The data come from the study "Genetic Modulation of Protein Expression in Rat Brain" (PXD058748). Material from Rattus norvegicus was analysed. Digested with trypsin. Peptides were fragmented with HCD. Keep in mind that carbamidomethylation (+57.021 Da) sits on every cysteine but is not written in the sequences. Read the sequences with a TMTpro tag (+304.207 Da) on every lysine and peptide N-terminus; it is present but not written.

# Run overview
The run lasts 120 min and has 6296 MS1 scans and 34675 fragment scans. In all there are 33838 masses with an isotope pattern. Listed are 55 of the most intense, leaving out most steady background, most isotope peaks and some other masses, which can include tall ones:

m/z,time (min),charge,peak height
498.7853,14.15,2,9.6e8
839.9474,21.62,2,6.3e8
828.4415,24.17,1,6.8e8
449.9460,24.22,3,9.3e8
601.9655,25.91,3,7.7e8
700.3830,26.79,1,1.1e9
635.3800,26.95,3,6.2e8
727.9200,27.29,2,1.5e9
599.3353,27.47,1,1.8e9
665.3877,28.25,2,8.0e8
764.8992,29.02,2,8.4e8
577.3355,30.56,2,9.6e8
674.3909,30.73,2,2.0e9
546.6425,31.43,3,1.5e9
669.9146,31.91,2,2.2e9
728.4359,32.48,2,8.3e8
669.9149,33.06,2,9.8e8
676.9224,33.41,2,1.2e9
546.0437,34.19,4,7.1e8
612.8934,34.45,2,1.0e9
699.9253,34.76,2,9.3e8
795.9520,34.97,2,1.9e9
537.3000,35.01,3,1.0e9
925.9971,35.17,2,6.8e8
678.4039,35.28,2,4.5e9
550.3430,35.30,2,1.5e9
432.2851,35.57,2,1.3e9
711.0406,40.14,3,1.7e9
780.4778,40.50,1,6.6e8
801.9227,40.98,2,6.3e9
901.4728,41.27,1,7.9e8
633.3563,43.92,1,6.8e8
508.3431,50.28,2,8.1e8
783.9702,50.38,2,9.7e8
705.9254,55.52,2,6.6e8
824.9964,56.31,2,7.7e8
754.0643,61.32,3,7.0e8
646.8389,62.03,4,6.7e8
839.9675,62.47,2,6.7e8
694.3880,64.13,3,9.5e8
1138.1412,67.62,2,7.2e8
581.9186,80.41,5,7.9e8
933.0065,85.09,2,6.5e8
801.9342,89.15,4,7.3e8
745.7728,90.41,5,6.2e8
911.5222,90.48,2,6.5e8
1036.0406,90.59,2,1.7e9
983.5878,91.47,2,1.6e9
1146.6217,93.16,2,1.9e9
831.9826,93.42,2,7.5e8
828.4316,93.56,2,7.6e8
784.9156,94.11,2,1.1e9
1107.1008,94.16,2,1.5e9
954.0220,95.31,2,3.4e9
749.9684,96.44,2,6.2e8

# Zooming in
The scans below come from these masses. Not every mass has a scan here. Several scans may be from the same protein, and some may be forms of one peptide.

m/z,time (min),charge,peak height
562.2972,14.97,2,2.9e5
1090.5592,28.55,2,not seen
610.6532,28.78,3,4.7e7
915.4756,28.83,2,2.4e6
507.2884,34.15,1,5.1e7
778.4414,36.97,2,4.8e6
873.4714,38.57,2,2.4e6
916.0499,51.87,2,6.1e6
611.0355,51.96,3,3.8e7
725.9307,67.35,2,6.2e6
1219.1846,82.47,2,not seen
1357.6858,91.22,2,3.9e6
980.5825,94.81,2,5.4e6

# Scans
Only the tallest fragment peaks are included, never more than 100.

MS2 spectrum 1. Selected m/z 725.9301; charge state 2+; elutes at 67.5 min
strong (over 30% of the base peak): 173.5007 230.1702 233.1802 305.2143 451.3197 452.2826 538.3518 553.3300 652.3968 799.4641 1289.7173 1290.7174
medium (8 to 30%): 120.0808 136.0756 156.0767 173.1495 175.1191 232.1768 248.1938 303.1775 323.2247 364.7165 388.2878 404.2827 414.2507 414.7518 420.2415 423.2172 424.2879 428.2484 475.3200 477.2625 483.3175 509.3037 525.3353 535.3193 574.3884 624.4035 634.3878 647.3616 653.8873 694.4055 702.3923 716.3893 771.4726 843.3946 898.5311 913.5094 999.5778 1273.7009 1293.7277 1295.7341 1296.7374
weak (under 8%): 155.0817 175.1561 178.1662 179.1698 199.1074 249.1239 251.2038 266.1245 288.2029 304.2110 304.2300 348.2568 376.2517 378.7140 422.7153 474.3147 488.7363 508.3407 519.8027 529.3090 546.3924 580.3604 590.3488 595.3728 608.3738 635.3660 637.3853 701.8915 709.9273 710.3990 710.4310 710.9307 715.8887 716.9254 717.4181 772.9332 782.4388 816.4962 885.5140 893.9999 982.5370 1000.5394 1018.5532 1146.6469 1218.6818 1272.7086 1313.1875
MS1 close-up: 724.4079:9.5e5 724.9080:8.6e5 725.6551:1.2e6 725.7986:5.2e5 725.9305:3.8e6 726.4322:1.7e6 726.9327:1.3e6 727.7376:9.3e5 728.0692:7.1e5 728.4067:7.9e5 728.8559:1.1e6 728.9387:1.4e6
Peak identities: 451.3197 is y1 +K | 538.3518 is y2 +S | 898.5311 is y5 +VFN | 999.5778 is y6 +T | 452.2826 is b1 +F | 553.3300 is b2 +T | 652.3968 is b3 +V | 799.4641 is b4 +F | 913.5094 is b5 +N | 1000.5394 is b6 +S | 635.3660 is y3-NH3 | 782.4388 is y4-NH3 | 535.3193 is b2-H2O | 634.3878 is b3-H2O | 982.5370 is b6-H2O | 424.2879 is a1 | 525.3353 is a2 | 624.4035 is a3 | 771.4726 is a4 | 885.5140 is a5 | 716.9254 is precursor-H2O++ | 717.4181 is precursor-NH3++ | 120.0808 is immonium F | 305.2143 is tag ion
Possible sequences:
* FTVFNSK	very high
From: Embigin (Emb, O88775)

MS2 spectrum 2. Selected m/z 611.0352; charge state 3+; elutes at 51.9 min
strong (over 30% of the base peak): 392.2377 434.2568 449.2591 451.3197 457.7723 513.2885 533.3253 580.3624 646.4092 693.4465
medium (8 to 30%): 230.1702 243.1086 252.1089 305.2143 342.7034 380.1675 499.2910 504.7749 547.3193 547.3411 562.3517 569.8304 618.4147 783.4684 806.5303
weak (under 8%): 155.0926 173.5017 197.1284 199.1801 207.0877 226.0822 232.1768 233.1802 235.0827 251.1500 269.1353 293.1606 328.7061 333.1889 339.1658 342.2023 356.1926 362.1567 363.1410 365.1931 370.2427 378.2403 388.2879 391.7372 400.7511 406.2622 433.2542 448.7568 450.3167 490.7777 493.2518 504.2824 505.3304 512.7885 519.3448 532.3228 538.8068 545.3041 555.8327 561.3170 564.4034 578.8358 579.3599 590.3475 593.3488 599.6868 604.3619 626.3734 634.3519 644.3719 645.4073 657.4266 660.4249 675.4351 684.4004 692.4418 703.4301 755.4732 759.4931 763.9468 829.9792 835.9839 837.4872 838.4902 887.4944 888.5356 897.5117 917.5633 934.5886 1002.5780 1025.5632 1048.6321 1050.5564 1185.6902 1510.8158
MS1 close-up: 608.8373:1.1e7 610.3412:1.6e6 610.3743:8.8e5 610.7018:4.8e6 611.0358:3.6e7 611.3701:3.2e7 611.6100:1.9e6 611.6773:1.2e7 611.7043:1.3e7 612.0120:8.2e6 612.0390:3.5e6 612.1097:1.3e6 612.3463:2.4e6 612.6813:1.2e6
Peak identities: 451.3197 is y1 +K | 580.3624 is y2 +E | 693.4465 is y3 +L | 806.5303 is y4 +L | 934.5886 is y5 +Q | 1048.6321 is y6 +N | 1185.6902 is y7 +H | 593.3488 is y7++ | 434.2568 is b1 +E | 533.3253 is b2 +V | 646.4092 is b3 +I | 783.4684 is b4 +H | 392.2377 is b4++ | 897.5117 is b5 +N | 449.2591 is b5++ | 1025.5632 is b6 +Q | 513.2885 is b6++ | 569.8304 is b7++ +L | 626.3734 is b8++ +L | 562.3517 is y2-H2O | 675.4351 is y3-H2O | 917.5633 is y5-NH3 | 504.2824 is b6-H2O++ | 504.7749 is b6-NH3++ | 561.3170 is b7-NH3++ | 406.2622 is a1 | 505.3304 is a2 | 618.4147 is a3 | 755.4732 is a4 | 243.1086 is int. NQ | 251.1500 is int. IH | 252.1089 is int. HN | 356.1926 is int. NQL | 365.1931 is int. IHN | 380.1675 is int. HNQ | 493.2518 is int. IHNQ | 305.2143 is tag ion
Possible sequences:
* EVIHNQLLEK	very high
From: Prefoldin subunit 1 (Pfdn1, A0A8I6A4I0)

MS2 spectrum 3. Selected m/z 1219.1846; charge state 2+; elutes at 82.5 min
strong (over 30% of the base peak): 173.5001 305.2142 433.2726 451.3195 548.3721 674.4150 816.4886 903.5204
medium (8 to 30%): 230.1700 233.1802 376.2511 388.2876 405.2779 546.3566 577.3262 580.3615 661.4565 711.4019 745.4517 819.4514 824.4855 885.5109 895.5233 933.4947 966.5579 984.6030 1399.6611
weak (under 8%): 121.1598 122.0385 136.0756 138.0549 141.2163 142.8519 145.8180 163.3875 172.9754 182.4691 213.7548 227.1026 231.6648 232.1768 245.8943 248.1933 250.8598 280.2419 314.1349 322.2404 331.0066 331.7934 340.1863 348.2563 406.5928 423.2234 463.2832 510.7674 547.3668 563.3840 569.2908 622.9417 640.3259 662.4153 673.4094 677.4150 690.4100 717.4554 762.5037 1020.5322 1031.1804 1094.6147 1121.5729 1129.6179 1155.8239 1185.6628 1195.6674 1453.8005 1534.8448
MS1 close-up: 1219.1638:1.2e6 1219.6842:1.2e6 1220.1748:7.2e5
Peak identities: 451.3195 is y1 +K | 580.3615 is y2 +E | 711.4019 is y3 +M | 824.4855 is y4 +L | 895.5233 is y5 +A | 966.5579 is y6 +A | 1094.6147 is y7 +Q | 1195.6674 is y8 +T | 1534.8448 is y11 +PEL | 433.2726 is b1 +Q | 546.3566 is b2 +L | 674.4150 is b3 +Q | 745.4517 is b4 +A | 816.4886 is b5 +A | 903.5204 is b6 +S | 1129.6179 is b8 +PE | 885.5109 is b6-H2O | 1453.8005 is b11-H2O | 405.2779 is a1 | 717.4554 is a4 | 227.1026 is int. PE | 314.1349 is int. SPE | 340.1863 is int. PEL | 569.2908 is int. PELTQ | 640.3259 is int. PELTQA | 305.2142 is tag ion
Possible sequences:
* QLQAASPELTQAALMEK	very high
From: Aromatic-L-amino-acid decarboxylase (Ddc, P14173)
Looks chimeric with: ASNLENSTYDLYTIPK (2+, m/z 1219.16): 463.2832 is b2 | 548.3721 is y2 | 577.3262 is b3 | 661.4565 is y3 | 690.4100 is b4 | 762.5037 is y4 | 819.4514 is b5 | 933.4947 is b6 | 1020.5322 is b7 | 1121.5729 is b8 | 1399.6611 is b10

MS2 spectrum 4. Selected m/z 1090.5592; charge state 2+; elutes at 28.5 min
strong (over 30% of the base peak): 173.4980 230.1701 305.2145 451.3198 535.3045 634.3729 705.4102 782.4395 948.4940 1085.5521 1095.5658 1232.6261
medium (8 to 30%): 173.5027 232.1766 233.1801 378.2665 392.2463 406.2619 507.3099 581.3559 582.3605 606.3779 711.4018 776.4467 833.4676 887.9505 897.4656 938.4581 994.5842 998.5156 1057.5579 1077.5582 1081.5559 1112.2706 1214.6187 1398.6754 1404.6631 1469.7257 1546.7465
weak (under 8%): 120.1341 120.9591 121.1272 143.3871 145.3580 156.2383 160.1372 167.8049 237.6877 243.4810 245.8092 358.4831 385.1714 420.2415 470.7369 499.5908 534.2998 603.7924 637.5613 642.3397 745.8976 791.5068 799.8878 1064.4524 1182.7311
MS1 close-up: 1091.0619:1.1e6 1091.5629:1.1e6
Peak identities: 451.3198 is y1 +K | 582.3605 is y2 +M | 711.4018 is y3 +E | 782.4395 is y4 +A | 897.4656 is y5 +D | 998.5156 is y6 +T | 1095.5658 is y7 +P | 1232.6261 is y8 +H | 1404.6631 is y10 +GD | 1546.7465 is y12 +AA | 406.2619 is b1 +T | 535.3045 is b2 +E | 634.3729 is b3 +V | 705.4102 is b4 +A | 776.4467 is b5 +A | 833.4676 is b6 +G | 948.4940 is b7 +D | 1085.5521 is b8 +H | 1398.6754 is b11 +PTD | 1469.7257 is b12 +A | 799.8878 is b13++ +E | 1077.5582 is y7-H2O | 1214.6187 is y8-H2O | 378.2665 is a1 | 507.3099 is a2 | 606.3779 is a3 | 1057.5579 is a8 | 1081.5559 is precursor-H2O++ | 385.1714 is int. PTDA | 305.2145 is tag ion
Possible sequences:
* TEVAAGDHPTDAEMK	very high
From: Peptidyl-prolyl cis-trans isomerase FKBP4 (Fkbp4, Q9QVC8)

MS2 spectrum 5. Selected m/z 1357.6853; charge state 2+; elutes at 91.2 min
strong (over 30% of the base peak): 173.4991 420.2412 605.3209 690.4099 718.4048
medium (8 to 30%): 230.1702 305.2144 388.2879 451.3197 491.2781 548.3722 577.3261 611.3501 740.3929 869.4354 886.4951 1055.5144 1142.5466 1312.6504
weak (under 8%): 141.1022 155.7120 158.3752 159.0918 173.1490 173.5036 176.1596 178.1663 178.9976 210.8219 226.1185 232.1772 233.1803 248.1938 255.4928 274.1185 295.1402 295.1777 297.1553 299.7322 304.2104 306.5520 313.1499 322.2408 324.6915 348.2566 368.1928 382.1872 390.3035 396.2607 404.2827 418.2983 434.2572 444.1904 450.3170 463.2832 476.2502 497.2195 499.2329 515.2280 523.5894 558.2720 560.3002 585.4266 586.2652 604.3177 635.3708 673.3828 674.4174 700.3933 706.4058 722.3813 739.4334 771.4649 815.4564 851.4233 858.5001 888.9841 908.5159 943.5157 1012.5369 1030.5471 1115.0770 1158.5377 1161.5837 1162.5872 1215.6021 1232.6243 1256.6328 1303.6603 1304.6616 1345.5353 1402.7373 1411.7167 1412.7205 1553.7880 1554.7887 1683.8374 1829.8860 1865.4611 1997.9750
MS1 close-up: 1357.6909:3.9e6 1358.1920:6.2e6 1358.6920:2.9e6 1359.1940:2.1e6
Peak identities: 451.3197 is y1 +K | 611.3501 is y2 +C | 740.3929 is y3 +E | 869.4354 is y4 +E | 1055.5144 is y5 +W | 1142.5466 is y6 +S | 1312.6504 is y8 +GL | 1411.7167 is y9 +V | 1553.7880 is y11 +AA | 420.2412 is b1 +D | 491.2781 is b2 +A | 605.3209 is b3 +N | 718.4048 is b4 +L | 815.4564 is b5 +P | 886.4951 is b6 +A | 943.5157 is b7 +G | 1030.5471 is b8 +S | 1161.5837 is b9 +M | 1232.6243 is b10 +A | 1303.6603 is b11 +A | 1402.7373 is b12 +V | 722.3813 is y3-H2O | 851.4233 is y4-H2O | 700.3933 is b4-H2O | 1012.5369 is b8-H2O | 1215.6021 is b10-NH3 | 463.2832 is a2 | 577.3261 is a3 | 690.4099 is a4 | 858.5001 is a6 | 226.1185 is int. PAG | 274.1185 is int. SW | 313.1499 is int. PAGS | 444.1904 is int. PAGSM | 515.2280 is int. PAGSMA | 159.0918 is immonium W | 305.2144 is tag ion | 1162.5872 is b9 iso1 | 1304.6616 is b11 iso1 | 1412.7205 is y9 iso1 | 1554.7887 is y11 iso1
Possible sequences:
* DANLPAGSMAAVGLSWEECK	very high
From: Fatty acid synthase (Fasn, P12785)

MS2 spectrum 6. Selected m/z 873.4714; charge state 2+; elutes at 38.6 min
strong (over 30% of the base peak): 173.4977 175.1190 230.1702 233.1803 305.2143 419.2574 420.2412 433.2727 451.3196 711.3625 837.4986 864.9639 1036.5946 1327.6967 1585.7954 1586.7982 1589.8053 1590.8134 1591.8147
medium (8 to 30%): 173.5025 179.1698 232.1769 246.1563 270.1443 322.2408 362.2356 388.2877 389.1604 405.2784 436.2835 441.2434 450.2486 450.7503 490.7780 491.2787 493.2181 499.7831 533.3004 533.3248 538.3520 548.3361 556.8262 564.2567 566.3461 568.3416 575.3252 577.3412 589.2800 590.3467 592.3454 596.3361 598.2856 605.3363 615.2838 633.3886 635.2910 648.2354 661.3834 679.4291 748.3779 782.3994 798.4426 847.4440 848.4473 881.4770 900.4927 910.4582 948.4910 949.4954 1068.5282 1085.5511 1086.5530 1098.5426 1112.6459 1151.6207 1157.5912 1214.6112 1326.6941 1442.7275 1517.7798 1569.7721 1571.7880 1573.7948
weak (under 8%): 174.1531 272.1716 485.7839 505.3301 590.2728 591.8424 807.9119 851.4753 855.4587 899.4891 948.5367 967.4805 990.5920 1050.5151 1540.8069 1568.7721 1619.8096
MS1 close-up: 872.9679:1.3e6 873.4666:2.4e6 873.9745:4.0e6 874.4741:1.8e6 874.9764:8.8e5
Peak identities: 175.1190 is y1 +R | 246.1563 is y2 +A | 493.2181 is y4 +SC | 564.2567 is y5 +A | 635.2910 is y6 +A | 748.3779 is y7 +L | 847.4440 is y8 +V | 948.4910 is y9 +T | 1085.5511 is y10 +H | 1326.6941 is y13 +LGA | 420.2412 is b1 +D | 533.3248 is b2 +L | 590.3467 is b3 +G | 661.3834 is b4 +A | 798.4426 is b5 +H | 899.4891 is b6 +T | 499.7831 is b7++ +V | 591.8424 is b9++ +LA | 389.1604 is y3-NH3 | 1068.5282 is y10-NH3 | 881.4770 is b6-H2O | 490.7780 is b7-H2O++ | 505.3301 is a2 | 633.3886 is a4 | 305.2143 is tag ion | 491.2787 is b7-H2O++ iso1
Possible sequences:
* DLGAHTVLAASCAR	very high
From: Protein THEM6 (Them6, Q5XIE1)

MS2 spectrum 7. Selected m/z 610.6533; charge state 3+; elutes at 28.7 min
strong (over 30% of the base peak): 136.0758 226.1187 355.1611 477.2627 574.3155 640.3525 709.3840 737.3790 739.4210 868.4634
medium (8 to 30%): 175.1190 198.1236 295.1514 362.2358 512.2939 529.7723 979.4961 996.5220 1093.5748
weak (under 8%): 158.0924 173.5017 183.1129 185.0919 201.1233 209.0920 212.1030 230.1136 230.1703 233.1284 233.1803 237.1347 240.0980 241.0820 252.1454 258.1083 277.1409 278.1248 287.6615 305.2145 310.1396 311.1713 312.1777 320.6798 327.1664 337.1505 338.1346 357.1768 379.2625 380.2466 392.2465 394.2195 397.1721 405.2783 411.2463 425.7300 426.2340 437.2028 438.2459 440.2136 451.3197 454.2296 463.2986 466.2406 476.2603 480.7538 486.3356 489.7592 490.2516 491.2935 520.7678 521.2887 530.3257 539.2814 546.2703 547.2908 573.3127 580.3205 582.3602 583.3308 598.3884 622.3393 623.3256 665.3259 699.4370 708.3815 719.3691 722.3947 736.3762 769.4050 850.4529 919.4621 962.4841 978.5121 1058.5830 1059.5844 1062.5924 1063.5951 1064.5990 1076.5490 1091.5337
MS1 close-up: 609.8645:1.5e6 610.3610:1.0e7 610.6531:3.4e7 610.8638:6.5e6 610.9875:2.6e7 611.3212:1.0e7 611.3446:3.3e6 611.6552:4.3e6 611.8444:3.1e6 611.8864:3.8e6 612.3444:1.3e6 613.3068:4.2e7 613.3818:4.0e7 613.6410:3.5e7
Peak identities: 175.1190 is y1 +R | 312.1777 is y2 +H | 411.2463 is y3 +V | 512.2939 is y4 +T | 583.3308 is y5 +A | 640.3525 is y6 +G | 320.6798 is y6++ | 739.4210 is y7 +V | 868.4634 is y8 +E | 996.5220 is y9 +Q | 1093.5748 is y10 +P | 547.2908 is y10++ | 362.2358 is b1 +G | 477.2627 is b2 +D | 574.3155 is b3 +P | 737.3790 is b4 +Y | 962.4841 is b6 +PQ | 1091.5337 is b7 +E | 158.0924 is y1-NH3 | 295.1514 is y2-NH3 | 394.2195 is y3-NH3 | 622.3393 is y6-H2O | 623.3256 is y6-NH3 | 722.3947 is y7-NH3 | 850.4529 is y8-H2O | 425.7300 is y8-H2O++ | 978.5121 is y9-H2O | 979.4961 is y9-NH3 | 489.7592 is y9-H2O++ | 490.2516 is y9-NH3++ | 1076.5490 is y10-NH3 | 719.3691 is b4-H2O | 709.3840 is a4 | 183.1129 is int. TV-H2O | 198.1236 is int. PQ-CO | 201.1233 is int. TV | 212.1030 is int. GAT-H2O | 226.1187 is int. PQ | 230.1136 is int. GAT | 237.1347 is int. VH | 240.0980 is int. QE-H2O | 258.1083 is int. QE | 337.1505 is int. PQE-H2O | 355.1611 is int. PQE | 357.1768 is int. QEV | 454.2296 is int. PQEV | 136.0758 is immonium Y | 305.2145 is tag ion
Possible sequences:
* GDPYPQEVGATVHR	very high
From: Ferrochelatase (Fech, A0A8I6GEM4)

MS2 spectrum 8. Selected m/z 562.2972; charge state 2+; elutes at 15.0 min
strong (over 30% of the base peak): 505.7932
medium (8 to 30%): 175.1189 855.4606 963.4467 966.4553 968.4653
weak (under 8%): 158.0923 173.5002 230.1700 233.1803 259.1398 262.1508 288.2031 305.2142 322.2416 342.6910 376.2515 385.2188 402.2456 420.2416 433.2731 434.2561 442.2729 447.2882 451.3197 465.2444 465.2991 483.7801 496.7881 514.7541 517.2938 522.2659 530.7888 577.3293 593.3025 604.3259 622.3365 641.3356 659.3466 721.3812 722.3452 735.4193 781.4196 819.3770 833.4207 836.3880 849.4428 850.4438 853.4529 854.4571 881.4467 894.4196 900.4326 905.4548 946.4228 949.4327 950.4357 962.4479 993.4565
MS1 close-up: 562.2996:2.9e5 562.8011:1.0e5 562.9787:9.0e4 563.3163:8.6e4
Peak identities: 175.1189 is y1 +R | 288.2031 is y2 +I | 402.2456 is y3 +N | 659.3466 is y6 +GAE | 465.2444 is b1 +C | 522.2659 is b2 +G | 593.3025 is b3 +A | 722.3452 is b4 +E | 836.3880 is b5 +N | 158.0923 is y1-NH3 | 385.2188 is y3-NH3 | 641.3356 is y6-H2O | 305.2142 is tag ion
Possible sequences:
* CGAENIR	very high
From: Ferrochelatase (Fech, A0A8I6GEM4)

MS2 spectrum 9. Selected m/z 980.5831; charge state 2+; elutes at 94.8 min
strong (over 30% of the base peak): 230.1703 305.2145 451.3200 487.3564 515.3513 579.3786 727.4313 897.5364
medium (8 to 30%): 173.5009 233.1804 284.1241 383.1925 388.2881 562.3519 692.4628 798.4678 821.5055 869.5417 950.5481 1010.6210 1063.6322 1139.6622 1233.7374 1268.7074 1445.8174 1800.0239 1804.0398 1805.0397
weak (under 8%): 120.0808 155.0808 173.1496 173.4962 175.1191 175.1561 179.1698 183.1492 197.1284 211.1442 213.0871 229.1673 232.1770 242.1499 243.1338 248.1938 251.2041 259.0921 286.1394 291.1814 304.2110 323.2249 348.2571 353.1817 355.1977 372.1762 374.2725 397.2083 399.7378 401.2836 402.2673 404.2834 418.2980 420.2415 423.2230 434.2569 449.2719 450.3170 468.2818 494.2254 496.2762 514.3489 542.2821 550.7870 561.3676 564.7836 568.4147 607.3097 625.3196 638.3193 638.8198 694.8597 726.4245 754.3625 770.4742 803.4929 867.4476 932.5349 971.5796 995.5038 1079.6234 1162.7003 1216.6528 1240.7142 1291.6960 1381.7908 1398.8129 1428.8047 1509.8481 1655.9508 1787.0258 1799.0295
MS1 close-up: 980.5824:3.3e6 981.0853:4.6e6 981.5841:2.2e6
Peak identities: 451.3200 is y1 +K | 579.3786 is y2 +Q | 692.4628 is y3 +L | 821.5055 is y4 +E | 950.5481 is y5 +E | 1063.6322 is y6 +L | 1162.7003 is y7 +V | 1233.7374 is y8 +A | 1445.8174 is y10 +PD | 402.2673 is b1 +P | 515.3513 is b2 +L | 727.4313 is b4 +PD | 798.4678 is b5 +A | 897.5364 is b6 +V | 1010.6210 is b7 +L | 1139.6622 is b8 +E | 1268.7074 is b9 +E | 1381.7908 is b10 +L | 1509.8481 is b11 +Q | 561.3676 is y2-H2O | 562.3519 is y2-NH3 | 803.4929 is y4-H2O | 932.5349 is y5-H2O | 374.2725 is a1 | 487.3564 is a2 | 770.4742 is a5 | 869.5417 is a6 | 1240.7142 is a9 | 971.5796 is precursor-H2O++ | 183.1492 is int. LP-CO | 211.1442 is int. LP | 213.0871 is int. PD | 242.1499 is int. LQ | 243.1338 is int. LE | 259.0921 is int. EE | 284.1241 is int. PDA | 286.1394 is int. DAV | 372.1762 is int. LEE | 383.1925 is int. PDAV | 397.2083 is int. LPDA | 496.2762 is int. PDAVL | 625.3196 is int. PDAVLE | 305.2145 is tag ion
Possible sequences:
* PLPDAVLEELQK	high

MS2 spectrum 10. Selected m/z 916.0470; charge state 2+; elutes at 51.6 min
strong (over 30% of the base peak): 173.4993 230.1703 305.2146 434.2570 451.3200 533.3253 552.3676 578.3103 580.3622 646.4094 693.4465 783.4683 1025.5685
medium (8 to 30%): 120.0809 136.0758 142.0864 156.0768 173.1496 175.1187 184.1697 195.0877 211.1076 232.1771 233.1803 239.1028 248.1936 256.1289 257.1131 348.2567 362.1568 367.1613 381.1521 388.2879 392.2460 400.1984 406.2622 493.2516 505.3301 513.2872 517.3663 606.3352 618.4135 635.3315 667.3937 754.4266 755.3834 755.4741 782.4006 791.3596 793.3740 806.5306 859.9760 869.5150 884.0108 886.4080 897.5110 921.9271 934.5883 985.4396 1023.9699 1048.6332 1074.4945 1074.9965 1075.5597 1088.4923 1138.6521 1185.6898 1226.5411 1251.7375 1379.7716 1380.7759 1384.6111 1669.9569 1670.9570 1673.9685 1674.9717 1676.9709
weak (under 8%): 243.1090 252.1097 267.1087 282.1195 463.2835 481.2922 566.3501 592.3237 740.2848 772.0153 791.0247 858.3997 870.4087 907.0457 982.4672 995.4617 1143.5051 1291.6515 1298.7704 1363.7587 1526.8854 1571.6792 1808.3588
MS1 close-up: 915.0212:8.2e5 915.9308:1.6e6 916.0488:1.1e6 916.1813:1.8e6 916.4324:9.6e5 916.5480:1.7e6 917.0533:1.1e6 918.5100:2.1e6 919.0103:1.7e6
The same neutral mass as scan 2, in a different charge state and at about the same time. Shared peaks include that scan's b6++, y1, y2, y3, y4, y5, y6 and y7.
Peak identities: 451.3200 is y1 +K | 580.3622 is y2 +E | 693.4465 is y3 +L | 806.5306 is y4 +L | 934.5883 is y5 +Q | 1048.6332 is y6 +N | 1185.6898 is y7 +H | 1298.7704 is y8 +I | 434.2570 is b1 +E | 533.3253 is b2 +V | 646.4094 is b3 +I | 783.4683 is b4 +H | 897.5110 is b5 +N | 1025.5685 is b6 +Q | 513.2872 is b6++ | 1138.6521 is b7 +L | 1251.7375 is b8 +L | 1380.7759 is b9 +E | 1363.7587 is b9-NH3 | 406.2622 is a1 | 505.3301 is a2 | 618.4135 is a3 | 755.4741 is a4 | 869.5150 is a5 | 907.0457 is precursor-H2O++ | 243.1090 is int. NQ | 252.1097 is int. HN | 493.2516 is int. IHNQ | 305.2146 is tag ion
Possible sequences:
* EVIHNQLLEK	very high
From: Prefoldin subunit 1 (Pfdn1, A0A8I6A4I0)

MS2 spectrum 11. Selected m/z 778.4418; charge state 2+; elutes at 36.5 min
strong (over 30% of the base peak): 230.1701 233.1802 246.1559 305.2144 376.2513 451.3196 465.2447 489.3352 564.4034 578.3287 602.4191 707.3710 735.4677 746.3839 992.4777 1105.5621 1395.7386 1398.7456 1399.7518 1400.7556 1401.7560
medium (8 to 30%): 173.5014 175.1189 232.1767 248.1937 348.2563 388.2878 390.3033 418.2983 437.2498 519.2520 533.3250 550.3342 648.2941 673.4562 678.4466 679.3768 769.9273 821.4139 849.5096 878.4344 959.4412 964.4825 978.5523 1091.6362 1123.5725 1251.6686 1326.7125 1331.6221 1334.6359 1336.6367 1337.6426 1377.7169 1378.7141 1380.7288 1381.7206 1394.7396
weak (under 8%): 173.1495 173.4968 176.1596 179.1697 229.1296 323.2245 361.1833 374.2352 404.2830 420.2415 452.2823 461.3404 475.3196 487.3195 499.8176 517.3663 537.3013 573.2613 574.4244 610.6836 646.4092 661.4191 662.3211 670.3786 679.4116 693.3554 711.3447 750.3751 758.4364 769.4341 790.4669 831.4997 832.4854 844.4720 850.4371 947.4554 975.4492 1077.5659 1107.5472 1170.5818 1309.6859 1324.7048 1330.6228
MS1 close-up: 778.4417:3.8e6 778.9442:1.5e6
Peak identities: 451.3196 is y1 +K | 564.4034 is y2 +L | 678.4466 is y3 +N | 735.4677 is y4 +G | 849.5096 is y5 +N | 978.5523 is y6 +E | 1091.6362 is y7 +L | 465.2447 is b1 +C | 578.3287 is b2 +L | 707.3710 is b3 +E | 821.4139 is b4 +N | 878.4344 is b5 +G | 992.4777 is b6 +N | 1105.5621 is b7 +L | 661.4191 is y3-NH3 | 832.4854 is y5-NH3 | 975.4492 is b6-NH3 | 437.2498 is a1 | 550.3342 is a2 | 679.3768 is a3 | 850.4371 is a5 | 964.4825 is a6 | 1077.5659 is a7 | 769.4341 is precursor-H2O++ | 769.9273 is precursor-NH3++ | 305.2144 is tag ion
Possible sequences:
* CLENGNLK	very high
From: Dehydrogenase/reductase 7 (Dhrs7, D4A0T8)
Looks chimeric with: LDLM[+15.9949]DEGTDAR (2+, m/z 778.38): 175.1189 is y1 | 246.1559 is y2 | 361.1833 is y3 | 519.2520 is y5 | 533.3250 is b2 | 646.4092 is b3 | 648.2941 is y6

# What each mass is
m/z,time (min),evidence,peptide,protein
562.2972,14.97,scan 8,CGAENIR,Fech
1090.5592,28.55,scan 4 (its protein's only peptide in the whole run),TEVAAGDHPTDAEMK,Fkbp4 (rests on one peptide)
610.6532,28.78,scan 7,GDPYPQEVGATVHR,Fech
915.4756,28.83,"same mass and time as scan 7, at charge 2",GDPYPQEVGATVHR,Fech
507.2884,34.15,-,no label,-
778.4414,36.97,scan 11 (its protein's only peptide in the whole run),CLENGNLK,Dhrs7 (rests on one peptide)
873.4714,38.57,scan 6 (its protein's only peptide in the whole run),DLGAHTVLAASCAR,Them6 (rests on one peptide)
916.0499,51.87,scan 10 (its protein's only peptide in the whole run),EVIHNQLLEK,Pfdn1 (rests on one peptide)
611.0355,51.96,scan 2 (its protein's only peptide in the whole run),EVIHNQLLEK,Pfdn1 (rests on one peptide)
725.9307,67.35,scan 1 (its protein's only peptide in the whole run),FTVFNSK,Emb (rests on one peptide)
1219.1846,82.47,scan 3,QLQAASPELTQAALMEK,Ddc
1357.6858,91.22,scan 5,DANLPAGSMAAVGLSWEECK,Fasn
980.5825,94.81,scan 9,PLPDAVLEELQK,-

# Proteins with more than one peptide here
- Scans 7 and 8: 2 peptides of Ferrochelatase (Fech, A0A8I6GEM4). These scans cover residues 303-316 and 390-396 of its 453 residues.